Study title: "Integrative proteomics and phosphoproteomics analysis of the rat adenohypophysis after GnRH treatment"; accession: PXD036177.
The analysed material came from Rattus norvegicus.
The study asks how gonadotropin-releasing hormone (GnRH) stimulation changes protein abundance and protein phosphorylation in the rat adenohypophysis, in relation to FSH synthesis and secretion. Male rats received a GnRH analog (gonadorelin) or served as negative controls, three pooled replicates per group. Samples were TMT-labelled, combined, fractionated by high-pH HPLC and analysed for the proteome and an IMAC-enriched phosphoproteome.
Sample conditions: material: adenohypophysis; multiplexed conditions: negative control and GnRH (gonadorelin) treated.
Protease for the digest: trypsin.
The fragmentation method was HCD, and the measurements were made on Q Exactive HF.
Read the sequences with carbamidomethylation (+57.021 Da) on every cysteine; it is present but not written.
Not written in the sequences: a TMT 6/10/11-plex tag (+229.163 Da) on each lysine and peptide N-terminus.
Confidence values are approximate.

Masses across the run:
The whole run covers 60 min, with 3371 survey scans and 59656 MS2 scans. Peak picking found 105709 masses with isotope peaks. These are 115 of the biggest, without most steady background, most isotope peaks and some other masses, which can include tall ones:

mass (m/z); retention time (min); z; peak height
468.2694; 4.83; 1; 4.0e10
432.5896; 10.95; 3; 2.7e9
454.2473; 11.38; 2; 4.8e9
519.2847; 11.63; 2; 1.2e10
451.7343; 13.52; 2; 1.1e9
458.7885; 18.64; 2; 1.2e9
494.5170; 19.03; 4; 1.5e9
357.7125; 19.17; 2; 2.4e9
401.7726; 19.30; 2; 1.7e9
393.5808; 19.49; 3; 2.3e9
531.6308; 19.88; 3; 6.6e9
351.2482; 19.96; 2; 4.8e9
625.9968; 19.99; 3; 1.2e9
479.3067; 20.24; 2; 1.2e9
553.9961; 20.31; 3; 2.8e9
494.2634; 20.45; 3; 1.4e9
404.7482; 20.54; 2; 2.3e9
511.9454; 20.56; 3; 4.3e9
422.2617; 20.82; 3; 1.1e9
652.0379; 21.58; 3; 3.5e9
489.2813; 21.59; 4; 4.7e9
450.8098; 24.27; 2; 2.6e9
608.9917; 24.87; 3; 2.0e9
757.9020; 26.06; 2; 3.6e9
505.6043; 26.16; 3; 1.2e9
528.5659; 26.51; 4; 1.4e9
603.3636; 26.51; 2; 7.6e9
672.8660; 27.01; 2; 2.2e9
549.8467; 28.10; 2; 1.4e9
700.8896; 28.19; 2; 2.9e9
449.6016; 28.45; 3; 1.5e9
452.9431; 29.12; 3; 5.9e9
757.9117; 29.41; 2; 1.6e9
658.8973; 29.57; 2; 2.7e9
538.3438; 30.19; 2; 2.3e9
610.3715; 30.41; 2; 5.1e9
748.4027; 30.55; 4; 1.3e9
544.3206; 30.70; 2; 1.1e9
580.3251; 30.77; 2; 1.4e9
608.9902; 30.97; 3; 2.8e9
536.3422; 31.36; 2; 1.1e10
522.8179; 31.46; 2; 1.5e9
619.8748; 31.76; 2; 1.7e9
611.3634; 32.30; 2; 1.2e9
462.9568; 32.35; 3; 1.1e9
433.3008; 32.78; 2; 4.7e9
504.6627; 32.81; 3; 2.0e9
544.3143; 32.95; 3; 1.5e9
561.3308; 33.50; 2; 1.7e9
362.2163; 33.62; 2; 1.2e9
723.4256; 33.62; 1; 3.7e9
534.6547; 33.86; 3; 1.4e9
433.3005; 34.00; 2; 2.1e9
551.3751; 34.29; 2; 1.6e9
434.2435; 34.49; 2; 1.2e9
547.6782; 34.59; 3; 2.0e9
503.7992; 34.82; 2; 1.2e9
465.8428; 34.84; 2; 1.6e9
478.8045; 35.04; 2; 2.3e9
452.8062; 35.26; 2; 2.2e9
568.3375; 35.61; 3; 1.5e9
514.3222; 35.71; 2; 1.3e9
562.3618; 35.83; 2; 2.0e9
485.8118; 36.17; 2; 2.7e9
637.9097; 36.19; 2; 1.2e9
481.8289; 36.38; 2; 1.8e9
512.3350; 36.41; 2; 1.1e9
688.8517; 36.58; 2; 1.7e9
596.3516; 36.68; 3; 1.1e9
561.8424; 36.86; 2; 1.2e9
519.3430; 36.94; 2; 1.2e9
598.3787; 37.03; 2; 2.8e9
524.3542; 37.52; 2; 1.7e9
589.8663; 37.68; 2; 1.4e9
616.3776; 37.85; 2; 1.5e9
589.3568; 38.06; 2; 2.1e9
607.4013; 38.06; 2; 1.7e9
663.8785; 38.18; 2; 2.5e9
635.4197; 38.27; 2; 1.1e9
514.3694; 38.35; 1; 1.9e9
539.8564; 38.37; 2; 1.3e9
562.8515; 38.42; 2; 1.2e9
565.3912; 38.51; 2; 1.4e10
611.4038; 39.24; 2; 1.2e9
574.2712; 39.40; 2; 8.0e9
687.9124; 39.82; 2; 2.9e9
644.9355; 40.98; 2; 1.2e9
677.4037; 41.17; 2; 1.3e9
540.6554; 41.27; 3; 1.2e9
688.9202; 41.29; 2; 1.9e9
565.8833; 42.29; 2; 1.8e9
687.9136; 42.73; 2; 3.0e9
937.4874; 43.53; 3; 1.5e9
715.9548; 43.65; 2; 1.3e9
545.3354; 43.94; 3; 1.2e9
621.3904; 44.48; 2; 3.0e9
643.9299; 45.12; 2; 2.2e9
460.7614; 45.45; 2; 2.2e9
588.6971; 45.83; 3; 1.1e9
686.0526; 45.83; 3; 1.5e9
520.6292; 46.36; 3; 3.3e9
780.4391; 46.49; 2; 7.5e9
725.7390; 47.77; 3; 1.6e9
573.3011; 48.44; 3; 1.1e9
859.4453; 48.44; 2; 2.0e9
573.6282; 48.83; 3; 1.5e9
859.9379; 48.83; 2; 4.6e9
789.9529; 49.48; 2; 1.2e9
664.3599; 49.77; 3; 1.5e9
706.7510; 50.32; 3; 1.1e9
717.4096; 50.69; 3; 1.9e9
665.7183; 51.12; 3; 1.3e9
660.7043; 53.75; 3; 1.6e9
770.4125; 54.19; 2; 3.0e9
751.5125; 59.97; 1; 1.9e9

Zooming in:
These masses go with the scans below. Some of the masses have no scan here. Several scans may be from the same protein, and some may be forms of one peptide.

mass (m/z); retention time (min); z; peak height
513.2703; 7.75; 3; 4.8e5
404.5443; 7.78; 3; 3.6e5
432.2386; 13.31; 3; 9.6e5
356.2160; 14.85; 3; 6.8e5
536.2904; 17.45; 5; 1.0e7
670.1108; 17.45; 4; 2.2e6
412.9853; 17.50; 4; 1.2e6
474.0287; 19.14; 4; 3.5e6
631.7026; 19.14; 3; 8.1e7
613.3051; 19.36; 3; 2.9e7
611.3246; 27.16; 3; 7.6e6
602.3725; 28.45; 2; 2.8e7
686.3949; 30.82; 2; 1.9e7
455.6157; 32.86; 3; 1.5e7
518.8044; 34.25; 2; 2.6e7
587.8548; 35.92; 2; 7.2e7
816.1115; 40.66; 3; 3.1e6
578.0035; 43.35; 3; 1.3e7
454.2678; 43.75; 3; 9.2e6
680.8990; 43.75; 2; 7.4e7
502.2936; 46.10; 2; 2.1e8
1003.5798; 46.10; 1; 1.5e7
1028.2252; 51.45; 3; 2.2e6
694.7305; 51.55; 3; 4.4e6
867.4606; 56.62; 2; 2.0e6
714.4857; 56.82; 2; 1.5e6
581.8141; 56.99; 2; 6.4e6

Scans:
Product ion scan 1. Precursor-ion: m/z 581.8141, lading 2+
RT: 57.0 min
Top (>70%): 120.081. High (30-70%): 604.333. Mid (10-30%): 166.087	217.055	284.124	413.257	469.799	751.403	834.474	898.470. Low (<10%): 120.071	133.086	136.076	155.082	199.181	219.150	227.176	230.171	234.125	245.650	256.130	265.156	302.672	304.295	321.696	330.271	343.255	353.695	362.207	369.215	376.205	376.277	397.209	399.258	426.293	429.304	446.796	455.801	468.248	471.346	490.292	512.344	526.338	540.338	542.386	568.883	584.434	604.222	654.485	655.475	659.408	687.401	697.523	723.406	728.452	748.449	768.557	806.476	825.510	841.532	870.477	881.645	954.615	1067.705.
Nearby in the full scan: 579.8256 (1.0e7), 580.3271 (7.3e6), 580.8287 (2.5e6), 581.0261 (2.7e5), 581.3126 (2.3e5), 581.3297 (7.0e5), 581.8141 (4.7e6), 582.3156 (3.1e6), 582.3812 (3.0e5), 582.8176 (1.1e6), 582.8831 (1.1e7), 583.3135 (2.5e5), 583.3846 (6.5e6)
Ions assigned: y1 at 166.09, y2 at 265.16, b1 at 343.26, b2 at 490.29, b3 at 604.33, b4 at 751.40, b5 at 898.47, b2-CH4SO at 426.29, b3-CH4SO at 540.34, b4-CH4SO at 687.40, b5-CH4SO at 834.47, a4 at 723.41, a5 at 870.48, imm(F) at 120.08, tag ion at 230.17
Best hit: LM[Oxidation]NFFVF, 99%

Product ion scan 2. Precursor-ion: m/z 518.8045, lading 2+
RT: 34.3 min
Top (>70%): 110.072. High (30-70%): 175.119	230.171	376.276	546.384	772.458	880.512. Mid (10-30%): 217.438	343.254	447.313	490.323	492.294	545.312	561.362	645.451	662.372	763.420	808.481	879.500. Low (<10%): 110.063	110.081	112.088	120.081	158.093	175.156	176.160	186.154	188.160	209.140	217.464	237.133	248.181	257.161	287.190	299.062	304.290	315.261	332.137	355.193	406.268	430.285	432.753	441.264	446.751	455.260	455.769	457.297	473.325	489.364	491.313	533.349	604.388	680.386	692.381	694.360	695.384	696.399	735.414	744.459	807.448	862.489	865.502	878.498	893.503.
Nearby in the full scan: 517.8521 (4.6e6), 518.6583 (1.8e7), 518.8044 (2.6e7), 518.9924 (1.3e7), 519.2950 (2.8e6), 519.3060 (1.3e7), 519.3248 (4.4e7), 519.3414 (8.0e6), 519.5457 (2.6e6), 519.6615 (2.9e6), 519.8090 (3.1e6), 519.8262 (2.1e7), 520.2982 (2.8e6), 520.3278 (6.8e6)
Ions assigned: y1 at 175.12, y4 at 492.29, y6 at 694.36, b1 at 343.25, b2 at 430.29, b3 at 545.31, b4 at 692.38, b6 at 862.49, y1-NH3 at 158.09, a1 at 315.26, imm(R-NH3) at 112.09, imm(F) at 120.08, tag ion at 230.17
Best hit: LSDFGIR, 90%
Likely interfering peptide: IFAPNHVVAK, 3+, precursor 518.66. Ions: y1 at 376.28, y2 at 447.31, b2 at 490.32, y3 at 546.38, b3 at 561.36, y4 at 645.45, b5 at 772.46

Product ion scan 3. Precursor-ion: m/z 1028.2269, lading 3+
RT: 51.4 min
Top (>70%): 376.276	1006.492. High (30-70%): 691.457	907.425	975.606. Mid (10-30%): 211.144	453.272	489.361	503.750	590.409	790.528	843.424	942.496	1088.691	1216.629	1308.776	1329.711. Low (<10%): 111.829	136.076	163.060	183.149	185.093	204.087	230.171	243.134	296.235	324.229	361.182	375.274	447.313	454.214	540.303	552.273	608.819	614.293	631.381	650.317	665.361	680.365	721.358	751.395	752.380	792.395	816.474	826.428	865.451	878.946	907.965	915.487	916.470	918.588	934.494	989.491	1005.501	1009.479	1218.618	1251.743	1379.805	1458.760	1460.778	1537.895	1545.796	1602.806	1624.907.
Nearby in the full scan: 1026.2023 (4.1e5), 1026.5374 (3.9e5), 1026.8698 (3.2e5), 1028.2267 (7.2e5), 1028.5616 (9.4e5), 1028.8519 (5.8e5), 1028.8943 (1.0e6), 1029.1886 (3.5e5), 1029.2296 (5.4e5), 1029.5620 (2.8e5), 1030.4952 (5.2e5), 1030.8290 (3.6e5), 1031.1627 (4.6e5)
Ions assigned: y1 at 376.28, y2 at 489.36, y3 at 590.41, y4 at 691.46, y5 at 790.53, y6 at 918.59, y7 at 975.61, y8 at 1088.69, y9 at 1251.74, y10 at 1308.78, y11 at 1379.81, y13 at 1537.90, y14 at 1624.91, b3 at 650.32, b4 at 721.36, b5 at 792.40, b6 at 907.43, b7 at 1006.49, b9 at 1216.63, b10 at 1329.71, b11 at 1458.76, b12 at 1545.80, b13 at 1602.81, b6-CH4SO at 843.42, b7-CH4SO at 942.50, int(PL-CO) at 183.15, int(PL) at 211.14, int(IE) at 243.13, int(PLI) at 324.23, int(PLIE) at 453.27, int(PLIES) at 540.30, imm(Y) at 136.08, tag ion at 230.17
Best hit: M[Oxidation]CLAADVPLIESGTAGYLGQVTTIK, 99%

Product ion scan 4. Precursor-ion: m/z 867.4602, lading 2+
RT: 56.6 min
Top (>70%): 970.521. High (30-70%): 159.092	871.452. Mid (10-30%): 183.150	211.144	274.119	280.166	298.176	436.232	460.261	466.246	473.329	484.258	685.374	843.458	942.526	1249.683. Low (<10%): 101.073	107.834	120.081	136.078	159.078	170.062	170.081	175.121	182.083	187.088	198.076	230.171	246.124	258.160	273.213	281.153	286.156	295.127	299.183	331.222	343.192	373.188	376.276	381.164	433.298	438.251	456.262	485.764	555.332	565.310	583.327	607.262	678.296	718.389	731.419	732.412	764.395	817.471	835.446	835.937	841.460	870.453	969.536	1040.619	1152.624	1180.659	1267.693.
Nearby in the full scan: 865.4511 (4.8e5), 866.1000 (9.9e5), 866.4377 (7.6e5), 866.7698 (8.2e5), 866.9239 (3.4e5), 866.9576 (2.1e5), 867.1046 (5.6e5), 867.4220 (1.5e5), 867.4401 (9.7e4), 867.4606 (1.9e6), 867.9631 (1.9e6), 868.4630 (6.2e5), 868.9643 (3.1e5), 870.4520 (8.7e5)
Ions assigned: y1 at 182.08, y2 at 281.15, y6 at 764.40, b1 at 331.22, b2 at 460.26, b4 at 685.37, b5 at 871.45, b6 at 970.52, b8 at 1180.66, b9 at 1267.69, b9-H2O at 1249.68, a5 at 843.46, a6 at 942.53, int(PI-CO) at 183.15, int(PI) at 211.14, int(SW-CO) at 246.12, int(WV-CO) at 258.16, int(SW) at 274.12, int(PIS-H2O) at 280.17, int(WV) at 286.16, int(PIS) at 298.18, int(SWV) at 373.19, int(PISW) at 484.26, int(PISWV) at 583.33, imm(Q) at 101.07, imm(Y) at 136.08, imm(W) at 159.09, tag ion at 230.17
Best hit: TEPQWVPISWVY, 99%

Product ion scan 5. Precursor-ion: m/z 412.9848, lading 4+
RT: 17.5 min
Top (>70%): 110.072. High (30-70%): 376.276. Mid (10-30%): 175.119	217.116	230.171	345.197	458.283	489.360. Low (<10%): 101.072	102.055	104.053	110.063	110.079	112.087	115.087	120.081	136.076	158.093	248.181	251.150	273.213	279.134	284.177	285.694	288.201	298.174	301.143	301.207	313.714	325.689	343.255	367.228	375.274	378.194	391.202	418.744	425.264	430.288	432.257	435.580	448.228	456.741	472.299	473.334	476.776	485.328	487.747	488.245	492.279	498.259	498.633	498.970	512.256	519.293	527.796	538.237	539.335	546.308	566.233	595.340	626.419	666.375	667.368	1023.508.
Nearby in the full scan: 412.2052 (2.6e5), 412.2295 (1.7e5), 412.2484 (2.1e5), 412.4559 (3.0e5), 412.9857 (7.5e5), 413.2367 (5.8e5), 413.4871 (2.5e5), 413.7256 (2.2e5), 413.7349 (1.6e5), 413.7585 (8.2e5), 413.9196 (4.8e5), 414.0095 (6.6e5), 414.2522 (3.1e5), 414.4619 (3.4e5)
Ions assigned: y1 at 376.28, y2 at 489.36, y3 at 626.42, y3++ at 313.71, y6++ at 492.28, y7++ at 527.80, y9+++ at 435.58, b1 at 345.20, b2 at 458.28, b3 at 595.34, b3++ at 298.17, b4 at 666.38, b5++ at 391.20, b6++ at 448.23, b7 at 1023.51, b7++ at 512.26, a2 at 430.29, int(LH) at 251.15, imm(Q) at 101.07, imm(H) at 110.07, tag ion at 230.17
Best hit: DLHADNQHLK, 99%

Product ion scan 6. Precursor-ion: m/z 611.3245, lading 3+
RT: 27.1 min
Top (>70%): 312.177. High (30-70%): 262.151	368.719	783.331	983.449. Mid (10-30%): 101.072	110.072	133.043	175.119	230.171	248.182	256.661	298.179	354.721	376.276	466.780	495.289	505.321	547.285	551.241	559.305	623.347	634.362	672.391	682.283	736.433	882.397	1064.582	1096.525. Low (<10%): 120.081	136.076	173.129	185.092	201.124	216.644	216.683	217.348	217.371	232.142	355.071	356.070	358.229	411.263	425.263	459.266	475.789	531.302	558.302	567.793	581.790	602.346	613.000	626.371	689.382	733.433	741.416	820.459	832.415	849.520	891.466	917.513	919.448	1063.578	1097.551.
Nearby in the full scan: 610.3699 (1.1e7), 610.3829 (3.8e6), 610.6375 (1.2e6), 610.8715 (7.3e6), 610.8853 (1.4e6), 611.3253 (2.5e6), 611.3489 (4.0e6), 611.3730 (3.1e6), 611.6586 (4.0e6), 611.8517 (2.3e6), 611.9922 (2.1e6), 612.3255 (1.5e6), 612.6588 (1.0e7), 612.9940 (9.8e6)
Ions assigned: y1 at 175.12, y2 at 262.15, y5 at 551.24, y6 at 682.28, y7 at 783.33, y8 at 882.40, y9 at 983.45, y10 at 1096.53, b1 at 358.23, b2 at 495.29, b3 at 623.35, b3++ at 312.18, b4 at 736.43, b4++ at 368.72, b5 at 849.52, b5++ at 425.26, b6++ at 475.79, b6-H2O++ at 466.78, int(TV-CO) at 173.13, int(TV) at 201.12, imm(Q) at 101.07, imm(H) at 110.07, tag ion at 230.17
Best hit: QHQLITVTMSSDSR, 99%

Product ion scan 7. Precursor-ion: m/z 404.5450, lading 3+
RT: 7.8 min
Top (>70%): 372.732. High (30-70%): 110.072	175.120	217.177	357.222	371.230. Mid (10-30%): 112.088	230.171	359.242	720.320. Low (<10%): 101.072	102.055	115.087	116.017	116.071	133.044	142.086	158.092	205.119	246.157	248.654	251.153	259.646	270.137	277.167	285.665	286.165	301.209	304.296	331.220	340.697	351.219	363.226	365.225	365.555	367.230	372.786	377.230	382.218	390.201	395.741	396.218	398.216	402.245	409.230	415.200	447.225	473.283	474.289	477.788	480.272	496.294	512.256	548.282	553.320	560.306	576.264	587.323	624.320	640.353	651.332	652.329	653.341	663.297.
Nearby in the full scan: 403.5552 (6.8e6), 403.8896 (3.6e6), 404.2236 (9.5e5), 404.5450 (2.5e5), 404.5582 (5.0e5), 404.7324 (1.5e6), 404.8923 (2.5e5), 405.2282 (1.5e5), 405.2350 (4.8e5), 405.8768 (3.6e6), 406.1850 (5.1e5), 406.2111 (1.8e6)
Ions assigned: y1 at 175.12, y3 at 409.23, y3++ at 205.12, y4 at 480.27, y6 at 624.32, b1 at 331.22, y1-NH3 at 158.09, a3 at 560.31, imm(H) at 110.07, imm(R-NH3) at 112.09, imm(C(cam)) at 133.04, tag ion at 230.17
Best hit: TPCGSAPHR, 40%

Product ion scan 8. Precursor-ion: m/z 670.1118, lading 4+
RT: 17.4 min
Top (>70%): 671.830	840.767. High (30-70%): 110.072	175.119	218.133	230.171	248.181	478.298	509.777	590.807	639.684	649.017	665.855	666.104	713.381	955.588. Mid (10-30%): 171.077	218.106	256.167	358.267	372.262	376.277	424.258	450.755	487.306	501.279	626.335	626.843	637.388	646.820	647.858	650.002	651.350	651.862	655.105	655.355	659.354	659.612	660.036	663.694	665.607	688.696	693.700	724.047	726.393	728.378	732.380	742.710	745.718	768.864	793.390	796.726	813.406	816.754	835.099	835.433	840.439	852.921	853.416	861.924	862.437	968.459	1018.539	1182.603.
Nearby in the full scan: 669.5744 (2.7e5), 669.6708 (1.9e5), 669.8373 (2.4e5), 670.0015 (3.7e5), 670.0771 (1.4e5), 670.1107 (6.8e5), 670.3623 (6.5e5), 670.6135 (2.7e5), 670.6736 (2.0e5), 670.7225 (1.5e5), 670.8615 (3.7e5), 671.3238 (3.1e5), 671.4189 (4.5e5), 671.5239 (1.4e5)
Ions assigned: y1 at 175.12, y4 at 501.28, y6 at 955.59, y6++ at 478.30, y8++ at 626.84, y11++ at 852.92, b3++ at 372.26, b5++ at 487.31, b8++ at 713.38, b9++ at 793.39, b10++ at 861.92, b12+++ at 726.39, b15+++ at 835.10, b10-NH3++ at 853.42, precursor-H2O++++ at 665.61, precursor-NH3++++ at 665.86, imm(H) at 110.07, tag ion at 230.17, precursor-NH3++++ iso1 at 666.10, b15+++ iso1 at 835.43
Best hit: KGVTECYECHPKPTQR, 90%

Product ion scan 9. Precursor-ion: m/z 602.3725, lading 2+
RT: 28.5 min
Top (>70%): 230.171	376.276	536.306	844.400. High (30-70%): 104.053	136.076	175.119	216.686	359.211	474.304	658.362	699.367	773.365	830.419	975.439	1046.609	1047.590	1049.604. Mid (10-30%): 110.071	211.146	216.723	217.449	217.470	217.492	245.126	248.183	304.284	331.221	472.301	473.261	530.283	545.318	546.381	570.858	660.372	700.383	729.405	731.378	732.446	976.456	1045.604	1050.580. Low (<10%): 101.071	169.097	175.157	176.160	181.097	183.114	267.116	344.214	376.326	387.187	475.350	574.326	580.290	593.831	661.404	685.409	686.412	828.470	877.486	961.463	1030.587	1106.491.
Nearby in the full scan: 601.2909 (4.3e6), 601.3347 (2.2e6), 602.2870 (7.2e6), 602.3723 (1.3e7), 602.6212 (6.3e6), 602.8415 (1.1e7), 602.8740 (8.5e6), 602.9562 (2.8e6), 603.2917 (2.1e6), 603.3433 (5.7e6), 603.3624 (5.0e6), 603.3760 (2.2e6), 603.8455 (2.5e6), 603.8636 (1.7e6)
Ions assigned: y1 at 376.28, y2 at 475.35, y3 at 546.38, y4 at 661.40, y5 at 732.45, b1 at 359.21, b2 at 472.30, b4 at 658.36, b5 at 729.41, b6 at 828.47, a1 at 331.22, tag ion at 230.17
Best hit: EIADAVK, 99%
Likely interfering peptide: NEGQDAMMYCK, 3+, precursor 602.29. Ions: y2 at 536.31, y3 at 699.37, b5 at 773.37, b6 at 844.40, b7 at 975.44

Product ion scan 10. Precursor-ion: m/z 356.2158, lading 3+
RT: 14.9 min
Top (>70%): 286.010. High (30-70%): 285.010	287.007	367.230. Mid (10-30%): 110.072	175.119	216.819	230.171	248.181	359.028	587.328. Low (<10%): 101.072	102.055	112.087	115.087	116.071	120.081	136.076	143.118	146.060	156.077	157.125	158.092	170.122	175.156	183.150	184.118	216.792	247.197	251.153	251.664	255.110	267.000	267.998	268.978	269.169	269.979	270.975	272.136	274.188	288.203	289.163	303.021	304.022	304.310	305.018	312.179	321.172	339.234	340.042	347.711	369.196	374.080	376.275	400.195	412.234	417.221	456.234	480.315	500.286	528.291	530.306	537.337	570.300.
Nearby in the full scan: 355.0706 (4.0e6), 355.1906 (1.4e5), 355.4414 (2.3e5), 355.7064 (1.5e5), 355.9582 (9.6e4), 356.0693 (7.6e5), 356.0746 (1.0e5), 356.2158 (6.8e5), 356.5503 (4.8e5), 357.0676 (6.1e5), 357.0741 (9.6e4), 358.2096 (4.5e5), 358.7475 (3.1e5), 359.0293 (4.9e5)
Ions assigned: y1 at 175.12, y2 at 289.16, y3 at 417.22, y4 at 530.31, y5 at 587.33, b1 at 367.23, b1++ at 184.12, b2 at 480.32, b3 at 537.34, b3++ at 269.17, y1-NH3 at 158.09, y2-NH3 at 272.14, y3-NH3 at 400.20, y5-NH3 at 570.30, a1 at 339.23, imm(Q) at 101.07, imm(H) at 110.07, imm(R-NH3) at 112.09, tag ion at 230.17
Best hit: HLGLQNR, 99%

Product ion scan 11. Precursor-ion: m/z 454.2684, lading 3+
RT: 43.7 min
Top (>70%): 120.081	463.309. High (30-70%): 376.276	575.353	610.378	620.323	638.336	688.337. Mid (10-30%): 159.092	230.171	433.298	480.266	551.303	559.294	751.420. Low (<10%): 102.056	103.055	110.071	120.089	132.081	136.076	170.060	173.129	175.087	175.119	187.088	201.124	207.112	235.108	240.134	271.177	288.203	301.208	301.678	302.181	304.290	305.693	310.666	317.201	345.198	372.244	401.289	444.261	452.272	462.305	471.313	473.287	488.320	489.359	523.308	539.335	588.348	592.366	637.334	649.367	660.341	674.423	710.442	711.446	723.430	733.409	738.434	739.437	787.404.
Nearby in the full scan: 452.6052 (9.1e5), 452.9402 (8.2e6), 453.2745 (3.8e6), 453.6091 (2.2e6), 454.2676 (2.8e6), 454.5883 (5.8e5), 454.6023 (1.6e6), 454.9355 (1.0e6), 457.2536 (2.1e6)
Ions assigned: y1 at 376.28, y2 at 463.31, y3 at 610.38, y3++ at 305.69, b1 at 317.20, b2 at 480.27, b3 at 551.30, b4 at 638.34, b5 at 751.42, y3-H2O at 592.37, b4-H2O at 620.32, b5-H2O at 733.41, a2 at 452.27, a3 at 523.31, a5 at 723.43, int(SL-CO) at 173.13, int(SL) at 201.12, int(YA-CO) at 207.11, int(YA) at 235.11, imm(F) at 120.08, imm(Y) at 136.08, tag ion at 230.17
Best hit: SYASLFSK, 99%
Likely interfering peptide: DVDEVSSLLR, 3+, precursor 454.59. Ions: y1 at 175.12, y2 at 288.20, y3 at 401.29, y4 at 488.32, b3 at 559.29, y5 at 575.35, y6 at 674.42, b4 at 688.34, b5 at 787.40

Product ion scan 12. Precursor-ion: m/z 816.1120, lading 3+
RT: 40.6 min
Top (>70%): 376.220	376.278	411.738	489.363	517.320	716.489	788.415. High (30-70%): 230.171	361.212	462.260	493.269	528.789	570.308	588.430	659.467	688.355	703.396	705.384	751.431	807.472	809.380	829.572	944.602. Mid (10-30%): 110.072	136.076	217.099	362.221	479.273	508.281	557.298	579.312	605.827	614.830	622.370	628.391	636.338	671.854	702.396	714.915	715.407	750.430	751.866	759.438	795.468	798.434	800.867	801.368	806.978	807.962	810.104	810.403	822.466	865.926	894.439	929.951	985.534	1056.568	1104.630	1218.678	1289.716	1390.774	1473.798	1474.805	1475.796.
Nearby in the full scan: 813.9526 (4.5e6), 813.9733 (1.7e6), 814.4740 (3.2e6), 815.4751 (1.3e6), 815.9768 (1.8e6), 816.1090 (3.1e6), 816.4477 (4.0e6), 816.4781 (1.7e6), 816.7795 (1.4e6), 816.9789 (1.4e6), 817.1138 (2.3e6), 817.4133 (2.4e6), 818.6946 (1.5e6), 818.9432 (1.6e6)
Ions assigned: y1 at 376.28, y2 at 489.36, y3 at 588.43, y4 at 659.47, y5 at 716.49, y6 at 829.57, y7 at 944.60, y8 at 1104.63, y9 at 1218.68, y10 at 1289.72, y11 at 1390.77, b3 at 517.32, b5 at 751.43, b5++ at 376.22, b6 at 822.47, b6++ at 411.74, b7 at 985.53, b7++ at 493.27, b8 at 1056.57, b8++ at 528.79, b9++ at 579.31, b10++ at 614.83, b11++ at 671.85, b12++ at 751.87, b13++ at 809.38, b14++ at 865.93, b15++ at 894.44, b16++ at 929.95, b9-H2O++ at 570.31, b10-H2O++ at 605.83, b13-NH3++ at 800.87, precursor-H2O+++ at 810.10, imm(H) at 110.07, imm(Y) at 136.08, tag ion at 230.17, b13-NH3++ iso1 at 801.37
Best hit: STVPHAYATANCDLGAVLK, 99%

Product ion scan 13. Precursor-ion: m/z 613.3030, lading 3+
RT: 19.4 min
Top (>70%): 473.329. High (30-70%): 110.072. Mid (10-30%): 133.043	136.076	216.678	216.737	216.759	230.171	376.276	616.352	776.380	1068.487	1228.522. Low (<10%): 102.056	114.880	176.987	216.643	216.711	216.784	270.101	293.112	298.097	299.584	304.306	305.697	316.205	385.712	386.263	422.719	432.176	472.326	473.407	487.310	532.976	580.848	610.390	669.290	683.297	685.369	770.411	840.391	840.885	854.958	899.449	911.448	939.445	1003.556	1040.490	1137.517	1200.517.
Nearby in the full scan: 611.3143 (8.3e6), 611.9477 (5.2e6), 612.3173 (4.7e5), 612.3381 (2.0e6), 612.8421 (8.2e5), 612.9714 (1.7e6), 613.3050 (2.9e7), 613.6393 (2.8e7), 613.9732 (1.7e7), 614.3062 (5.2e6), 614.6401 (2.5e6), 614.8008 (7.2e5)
Ions assigned: y1 at 376.28, y2 at 473.33, y3 at 610.39, y3++ at 305.70, y4 at 770.41, y4++ at 385.71, y5 at 899.45, b2 at 386.26, b3 at 487.31, b4 at 616.35, b5 at 776.38, b6 at 939.45, b7 at 1068.49, b8 at 1228.52, b9++ at 683.30, a6 at 911.45, a7 at 1040.49, a8 at 1200.52, int(CH-CO) at 270.10, int(YE) at 293.11, int(CH) at 298.10, imm(E) at 102.06, imm(H) at 110.07, imm(C(cam)) at 133.04, imm(Y) at 136.08, tag ion at 230.17
Best hit: GVTECYECHPK, 99%

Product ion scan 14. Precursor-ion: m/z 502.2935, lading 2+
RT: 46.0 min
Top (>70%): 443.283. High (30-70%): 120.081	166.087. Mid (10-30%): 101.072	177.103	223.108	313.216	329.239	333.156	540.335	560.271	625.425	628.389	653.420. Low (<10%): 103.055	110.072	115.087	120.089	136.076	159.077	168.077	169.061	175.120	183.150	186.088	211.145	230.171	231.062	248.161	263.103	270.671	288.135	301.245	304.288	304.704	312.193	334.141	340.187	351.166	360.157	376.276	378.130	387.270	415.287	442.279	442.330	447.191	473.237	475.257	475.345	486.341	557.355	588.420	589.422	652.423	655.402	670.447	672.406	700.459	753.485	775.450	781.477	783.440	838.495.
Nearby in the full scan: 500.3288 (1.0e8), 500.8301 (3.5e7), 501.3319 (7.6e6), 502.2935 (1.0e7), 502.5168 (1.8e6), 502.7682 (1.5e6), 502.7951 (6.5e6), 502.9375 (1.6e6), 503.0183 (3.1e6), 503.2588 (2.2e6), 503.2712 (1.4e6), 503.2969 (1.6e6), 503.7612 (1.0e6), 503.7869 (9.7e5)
Ions assigned: y1 at 166.09, y2 at 223.11, y3 at 351.17, b1 at 329.24, b2 at 443.28, b3 at 540.34, b4 at 653.42, b5 at 781.48, b6 at 838.50, y3-H2O at 333.16, y3-NH3 at 334.14, a1 at 301.25, a2 at 415.29, a4 at 625.43, a5 at 753.49, int(PI-CO) at 183.15, int(QG) at 186.09, int(PI) at 211.15, imm(Q) at 101.07, imm(F) at 120.08, tag ion at 230.17
Best hit: VNPIQGF, 98%

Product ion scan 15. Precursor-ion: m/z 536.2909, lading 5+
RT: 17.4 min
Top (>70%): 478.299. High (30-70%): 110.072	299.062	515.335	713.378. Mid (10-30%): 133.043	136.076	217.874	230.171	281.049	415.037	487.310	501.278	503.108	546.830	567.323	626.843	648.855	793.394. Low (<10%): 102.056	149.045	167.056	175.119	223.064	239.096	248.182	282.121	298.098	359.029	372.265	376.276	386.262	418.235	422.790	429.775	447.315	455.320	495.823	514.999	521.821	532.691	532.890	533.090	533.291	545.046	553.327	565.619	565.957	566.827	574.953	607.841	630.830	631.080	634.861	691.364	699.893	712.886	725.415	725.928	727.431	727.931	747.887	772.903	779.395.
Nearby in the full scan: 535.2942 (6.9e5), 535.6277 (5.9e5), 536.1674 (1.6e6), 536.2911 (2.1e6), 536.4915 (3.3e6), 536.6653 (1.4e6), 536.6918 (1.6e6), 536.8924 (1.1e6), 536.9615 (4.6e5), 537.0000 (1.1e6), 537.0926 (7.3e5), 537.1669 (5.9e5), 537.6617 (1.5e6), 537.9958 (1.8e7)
Same neutral mass as scan 8, at another charge and at about the same time. Recurring here: that scan's b3++, b5++, b8++, b9++, y1, y4, y6++ and y8++.
Ions assigned: y1 at 175.12, y4 at 501.28, y5++ at 429.78, y6++ at 478.30, y7++ at 546.83, y8++ at 626.84, y8+++ at 418.24, y9++ at 691.36, y10++ at 772.90, b3++ at 372.27, b4++ at 422.79, b5++ at 487.31, b6++ at 567.32, b7++ at 648.86, b8++ at 713.38, b9++ at 793.39, b10+++ at 574.95, precursor-H2O^5 at 532.69, precursor-NH3^5 at 532.89, int(CH) at 298.10, int(PK) at 455.32, imm(E) at 102.06, imm(H) at 110.07, imm(C(cam)) at 133.04, imm(Y) at 136.08, tag ion at 230.17, precursor-NH3^5 iso1 at 533.09, precursor-NH3^5 iso2 at 533.29
Best hit: KGVTECYECHPKPTQR, 99%

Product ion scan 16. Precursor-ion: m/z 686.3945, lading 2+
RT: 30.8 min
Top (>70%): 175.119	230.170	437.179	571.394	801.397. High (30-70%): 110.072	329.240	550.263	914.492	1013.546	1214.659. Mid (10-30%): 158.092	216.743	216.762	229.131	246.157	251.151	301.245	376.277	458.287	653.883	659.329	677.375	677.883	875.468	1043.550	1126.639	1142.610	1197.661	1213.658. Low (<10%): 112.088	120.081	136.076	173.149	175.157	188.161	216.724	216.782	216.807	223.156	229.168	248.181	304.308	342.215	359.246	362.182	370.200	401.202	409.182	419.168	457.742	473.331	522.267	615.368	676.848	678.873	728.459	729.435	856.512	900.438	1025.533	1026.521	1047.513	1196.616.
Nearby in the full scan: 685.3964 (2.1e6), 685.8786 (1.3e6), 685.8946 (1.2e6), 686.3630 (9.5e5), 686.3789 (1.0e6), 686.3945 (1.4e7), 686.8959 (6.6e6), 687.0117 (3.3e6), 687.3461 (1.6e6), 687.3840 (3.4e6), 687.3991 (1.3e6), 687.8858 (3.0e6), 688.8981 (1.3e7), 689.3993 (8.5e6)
Ions assigned: y1 at 175.12, y2 at 246.16, y3 at 359.25, y5 at 571.39, y9 at 1043.55, y9++ at 522.27, b1 at 329.24, b2 at 458.29, b5 at 801.40, b6 at 914.49, b7 at 1013.55, b8 at 1126.64, b9 at 1197.66, y1-NH3 at 158.09, y2-NH3 at 229.13, y3-NH3 at 342.22, y9-H2O at 1025.53, y9-NH3 at 1026.52, a1 at 301.25, precursor-H2O++ at 677.38, precursor-NH3++ at 677.88, imm(R-NH3) at 112.09, tag ion at 230.17
Best hit: VENNDLVIAR, 99%

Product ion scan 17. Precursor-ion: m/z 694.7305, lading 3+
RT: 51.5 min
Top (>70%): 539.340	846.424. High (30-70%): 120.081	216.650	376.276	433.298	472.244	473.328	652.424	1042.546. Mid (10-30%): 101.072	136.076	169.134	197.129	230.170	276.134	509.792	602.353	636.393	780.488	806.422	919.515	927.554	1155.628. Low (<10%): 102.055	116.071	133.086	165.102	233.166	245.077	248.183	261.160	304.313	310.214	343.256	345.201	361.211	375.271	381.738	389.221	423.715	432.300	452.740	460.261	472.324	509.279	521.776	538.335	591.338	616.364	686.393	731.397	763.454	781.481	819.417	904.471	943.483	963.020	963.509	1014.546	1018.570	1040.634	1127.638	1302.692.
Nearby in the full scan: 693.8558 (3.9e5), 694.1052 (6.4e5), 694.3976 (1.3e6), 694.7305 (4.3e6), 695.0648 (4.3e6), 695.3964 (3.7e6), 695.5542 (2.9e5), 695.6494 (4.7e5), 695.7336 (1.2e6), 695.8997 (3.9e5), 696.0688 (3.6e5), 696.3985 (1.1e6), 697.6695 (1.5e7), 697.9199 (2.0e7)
Ions assigned: y1 at 376.28, y2 at 539.34, y3 at 652.42, y4 at 780.49, y5 at 927.55, y6 at 1040.63, b1 at 361.21, b3 at 602.35, b4 at 731.40, b5 at 846.42, b6 at 943.48, b7 at 1042.55, b8 at 1155.63, b9 at 1302.69, y4-NH3 at 763.45, a7 at 1014.55, a8 at 1127.64, int(PV-CO) at 169.13, int(PV) at 197.13, int(LF-CO) at 233.17, int(ED) at 245.08, int(LF) at 261.16, int(FQ) at 276.13, int(PVL) at 310.21, int(LFQ) at 389.22, imm(Q) at 101.07, imm(E) at 102.06, imm(F) at 120.08, imm(Y) at 136.08, tag ion at 230.17
Best hit: MLQEDPVLFQLYK, 99%

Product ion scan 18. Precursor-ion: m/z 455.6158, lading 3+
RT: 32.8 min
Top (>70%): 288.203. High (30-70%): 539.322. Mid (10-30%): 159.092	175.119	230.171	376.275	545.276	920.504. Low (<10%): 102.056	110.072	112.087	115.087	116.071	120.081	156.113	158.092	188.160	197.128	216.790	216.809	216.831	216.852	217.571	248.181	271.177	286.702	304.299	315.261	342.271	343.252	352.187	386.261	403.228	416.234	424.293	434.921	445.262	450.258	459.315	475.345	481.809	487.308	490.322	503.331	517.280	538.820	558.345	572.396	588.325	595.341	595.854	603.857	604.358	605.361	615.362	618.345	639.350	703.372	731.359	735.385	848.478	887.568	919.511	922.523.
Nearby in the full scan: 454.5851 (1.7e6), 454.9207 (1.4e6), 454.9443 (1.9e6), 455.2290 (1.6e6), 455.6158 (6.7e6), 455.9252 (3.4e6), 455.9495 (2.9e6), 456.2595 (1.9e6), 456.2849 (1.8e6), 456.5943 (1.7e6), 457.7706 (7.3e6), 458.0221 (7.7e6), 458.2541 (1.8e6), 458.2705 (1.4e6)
Ions assigned: y1 at 175.12, y2 at 288.20, y3 at 403.23, b1 at 343.25, b2 at 490.32, b3++ at 424.29, b4++ at 481.81, b5++ at 539.32, b6++ at 595.85, y1-NH3 at 158.09, y2-NH3 at 271.18, a1 at 315.26, int(FKDD) at 735.39, imm(R-NH3) at 112.09, imm(F) at 120.08, tag ion at 230.17
Best hit: LFKDDIR, 99%

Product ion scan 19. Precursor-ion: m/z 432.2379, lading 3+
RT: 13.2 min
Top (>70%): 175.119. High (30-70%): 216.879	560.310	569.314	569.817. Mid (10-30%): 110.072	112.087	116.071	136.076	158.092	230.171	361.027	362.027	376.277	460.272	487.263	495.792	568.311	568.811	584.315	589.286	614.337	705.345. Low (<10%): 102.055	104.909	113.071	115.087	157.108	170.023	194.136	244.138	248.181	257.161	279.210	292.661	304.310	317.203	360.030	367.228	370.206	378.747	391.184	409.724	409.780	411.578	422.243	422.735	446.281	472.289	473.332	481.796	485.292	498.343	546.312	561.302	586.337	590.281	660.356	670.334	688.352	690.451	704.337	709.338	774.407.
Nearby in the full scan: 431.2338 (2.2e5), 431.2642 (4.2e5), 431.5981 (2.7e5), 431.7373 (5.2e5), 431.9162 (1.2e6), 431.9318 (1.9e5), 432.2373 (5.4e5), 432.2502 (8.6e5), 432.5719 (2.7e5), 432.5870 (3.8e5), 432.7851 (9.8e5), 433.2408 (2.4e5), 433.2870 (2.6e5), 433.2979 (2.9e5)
Ions assigned: y1 at 175.12, y5 at 487.26, y5++ at 244.14, y6 at 584.32, y6++ at 292.66, b1 at 317.20, b3 at 485.29, b4 at 614.34, y1-H2O at 157.11, y1-NH3 at 158.09, a4 at 586.34, imm(E) at 102.06, imm(R-NH3) at 112.09, tag ion at 230.17
Best hit: SPAEPPPAGSR, 75%

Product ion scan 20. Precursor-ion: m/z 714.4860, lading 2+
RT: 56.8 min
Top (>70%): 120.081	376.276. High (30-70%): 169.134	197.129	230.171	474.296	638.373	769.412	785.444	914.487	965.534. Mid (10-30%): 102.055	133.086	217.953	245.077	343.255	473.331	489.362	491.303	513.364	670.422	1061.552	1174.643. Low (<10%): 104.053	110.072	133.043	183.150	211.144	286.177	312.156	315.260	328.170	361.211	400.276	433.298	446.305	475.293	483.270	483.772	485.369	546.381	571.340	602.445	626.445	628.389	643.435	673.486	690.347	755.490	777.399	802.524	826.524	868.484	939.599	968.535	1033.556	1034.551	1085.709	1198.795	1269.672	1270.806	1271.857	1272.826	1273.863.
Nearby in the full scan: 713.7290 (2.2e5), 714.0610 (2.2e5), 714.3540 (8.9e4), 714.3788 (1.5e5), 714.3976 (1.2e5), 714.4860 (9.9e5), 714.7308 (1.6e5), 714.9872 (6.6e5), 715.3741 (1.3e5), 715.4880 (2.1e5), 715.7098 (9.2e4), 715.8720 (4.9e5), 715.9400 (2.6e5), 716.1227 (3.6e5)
Ions assigned: y1 at 376.28, y2 at 489.36, y3 at 602.45, y4 at 673.49, y5 at 802.52, y8 at 1085.71, b1 at 343.26, b2 at 400.28, b3 at 513.36, b4 at 626.45, b5 at 755.49, b6 at 826.52, b7 at 939.60, a1 at 315.26, a3 at 485.37, imm(E) at 102.06, tag ion at 230.17
Best hit: LGLLEALLK, 99%
Likely interfering peptide: MLPVDEFLPVMFDK, 3+, precursor 713.73. Ions: b2 at 474.30, y2 at 491.30, y3 at 638.37, y4 at 769.41, b5 at 785.44, y5 at 868.48, b6 at 914.49, y6 at 965.53, b7 at 1061.55, b8 at 1174.64

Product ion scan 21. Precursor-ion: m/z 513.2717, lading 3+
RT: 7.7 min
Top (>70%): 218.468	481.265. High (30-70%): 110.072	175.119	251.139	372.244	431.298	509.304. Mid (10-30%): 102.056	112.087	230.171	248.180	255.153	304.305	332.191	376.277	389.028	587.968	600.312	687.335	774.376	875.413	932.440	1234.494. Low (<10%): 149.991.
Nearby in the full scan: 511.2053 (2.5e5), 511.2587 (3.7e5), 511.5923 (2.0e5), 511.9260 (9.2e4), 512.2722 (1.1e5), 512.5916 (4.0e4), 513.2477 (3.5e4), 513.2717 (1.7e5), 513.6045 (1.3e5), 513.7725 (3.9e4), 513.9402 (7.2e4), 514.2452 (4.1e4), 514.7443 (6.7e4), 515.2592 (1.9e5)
Ions assigned: y6 at 600.31, y7 at 687.34, y8 at 774.38, y9 at 875.41, y10 at 932.44, b2 at 372.24, b3 at 509.30, b3++ at 255.15, b5++ at 332.19, imm(H) at 110.07, imm(R-NH3) at 112.09, tag ion at 230.17
Best hit: AAHPGTSSPSRPGS, 99%

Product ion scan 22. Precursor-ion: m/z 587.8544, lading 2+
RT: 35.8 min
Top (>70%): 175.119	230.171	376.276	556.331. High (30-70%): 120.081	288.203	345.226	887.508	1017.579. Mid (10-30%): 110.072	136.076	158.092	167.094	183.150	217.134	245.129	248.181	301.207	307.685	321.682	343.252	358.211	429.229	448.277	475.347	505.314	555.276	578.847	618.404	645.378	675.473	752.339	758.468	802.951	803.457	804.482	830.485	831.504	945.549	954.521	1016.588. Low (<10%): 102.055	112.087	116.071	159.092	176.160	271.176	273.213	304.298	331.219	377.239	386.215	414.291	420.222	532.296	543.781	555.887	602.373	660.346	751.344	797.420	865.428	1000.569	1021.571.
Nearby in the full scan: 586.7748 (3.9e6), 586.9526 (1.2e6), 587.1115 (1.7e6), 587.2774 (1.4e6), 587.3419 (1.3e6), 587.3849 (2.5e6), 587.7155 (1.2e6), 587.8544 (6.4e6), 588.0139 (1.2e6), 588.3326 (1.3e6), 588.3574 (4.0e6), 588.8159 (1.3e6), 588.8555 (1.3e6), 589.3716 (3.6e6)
Ions assigned: y1 at 175.12, y2 at 288.20, b1 at 331.22, b3 at 532.30, b4 at 645.38, b5 at 758.47, b6 at 887.51, y1-NH3 at 158.09, y2-NH3 at 271.18, precursor-H2O++ at 578.85, imm(E) at 102.06, imm(R-NH3) at 112.09, tag ion at 230.17
Best hit: TSNLLEIR, 85%

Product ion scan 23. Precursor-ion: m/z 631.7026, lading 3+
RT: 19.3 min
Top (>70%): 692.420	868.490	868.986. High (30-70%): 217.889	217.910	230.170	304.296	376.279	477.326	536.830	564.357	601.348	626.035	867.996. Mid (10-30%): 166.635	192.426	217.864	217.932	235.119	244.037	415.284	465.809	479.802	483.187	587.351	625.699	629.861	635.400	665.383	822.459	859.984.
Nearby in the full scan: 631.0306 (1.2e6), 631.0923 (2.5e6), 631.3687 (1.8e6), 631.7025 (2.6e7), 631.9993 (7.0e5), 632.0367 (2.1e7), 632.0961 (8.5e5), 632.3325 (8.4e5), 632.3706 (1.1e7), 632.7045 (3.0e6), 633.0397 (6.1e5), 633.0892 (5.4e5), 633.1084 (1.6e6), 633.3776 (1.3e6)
Ions assigned: y1 at 376.28, y2 at 477.33, y3 at 564.36, y4 at 635.40, y5 at 692.42, b3++ at 415.28, b4++ at 479.80, b5++ at 536.83, b6++ at 601.35, b7++ at 629.86, b8++ at 665.38, precursor-H2O+++ at 625.70, precursor-NH3+++ at 626.04, tag ion at 230.17
Best hit: KLEENEGASTK, 99%

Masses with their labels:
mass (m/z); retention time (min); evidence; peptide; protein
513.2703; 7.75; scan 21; AAHPGTSSPSRPGS; Cdk5rap2
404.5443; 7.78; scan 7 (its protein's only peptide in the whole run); TPCGSAPHR (only a guess); Plekhg1, if the peptide is right (rests on one peptide)
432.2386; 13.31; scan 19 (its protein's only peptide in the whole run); SPAEPPPAGSR (uncertain); Sft2d3, if the peptide is right (rests on one peptide)
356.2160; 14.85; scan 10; HLGLQNR; Mest
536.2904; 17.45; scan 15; KGVTECYECHPKPTQR; Uba2
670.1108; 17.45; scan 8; KGVTECYECHPKPTQR; Uba2
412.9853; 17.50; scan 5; DLHADNQHLK; Cdk5rap2
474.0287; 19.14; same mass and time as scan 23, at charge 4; KLEENEGASTK; Uba2
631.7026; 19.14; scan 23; KLEENEGASTK; Uba2
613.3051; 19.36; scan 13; GVTECYECHPK; Uba2
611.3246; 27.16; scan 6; QHQLITVTMSSDSR; Pdhx
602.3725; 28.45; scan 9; EIADAVK; Pdhx
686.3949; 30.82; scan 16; VENNDLVIAR; Pals2
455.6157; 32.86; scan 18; LFKDDIR; Uba2
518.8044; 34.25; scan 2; LSDFGIR; Uba2
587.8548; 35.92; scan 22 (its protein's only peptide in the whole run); TSNLLEIR; Igsf3 (rests on one peptide)
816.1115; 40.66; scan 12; STVPHAYATANCDLGAVLK; Pdhx
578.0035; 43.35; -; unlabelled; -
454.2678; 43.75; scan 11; SYASLFSK; Uba2
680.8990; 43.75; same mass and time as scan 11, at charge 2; SYASLFSK; Uba2
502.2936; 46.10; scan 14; VNPIQGF; Cox4i1
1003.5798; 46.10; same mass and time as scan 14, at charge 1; VNPIQGF; Cox4i1
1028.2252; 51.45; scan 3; M[Oxidation]CLAADVPLIESGTAGYLGQVTTIK; Uba2
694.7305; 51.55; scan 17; MLQEDPVLFQLYK; Gtf2h1
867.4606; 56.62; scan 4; TEPQWVPISWVY; Pals2
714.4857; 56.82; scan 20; LGLLEALLK; Thoc2
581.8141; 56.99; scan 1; LM[Oxidation]NFFVF; Mest

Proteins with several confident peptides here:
- Scans 1 and 10: 2 peptides of Mesoderm-specific transcript homolog protein (Mest, Q6P5P5). These scans cover residues 133-139 and 207-213 of its 335 residues.
- Scans 2, 3, 8, 11, 13, 15, 18 and 23: 7 peptides of SUMO-activating enzyme subunit 2 (Uba2, B1WC32). These scans cover residues 128-168, 258-264, 316-323, 505-511 and 612-622 of its 639 residues.
- Scans 4 and 16: 2 peptides of Protein associated with LIN7 2, MAGUK p55 family member (Pals2, B5DFE0). These scans cover residues 173-182 and 555-566 of its 566 residues.
- Scans 5 and 21: 2 peptides of CDK5 regulatory subunit-associated protein 2 (Cdk5rap2, Q9JLH5). These scans cover residues 660-669 and 1890-1903 of its 1903 residues.
- Scans 6, 9 and 12: 3 peptides of Ac1164 (Pdhx, Q7TQ85). These scans cover residues 283-301, 375-381 and 501-514 of its 539 residues.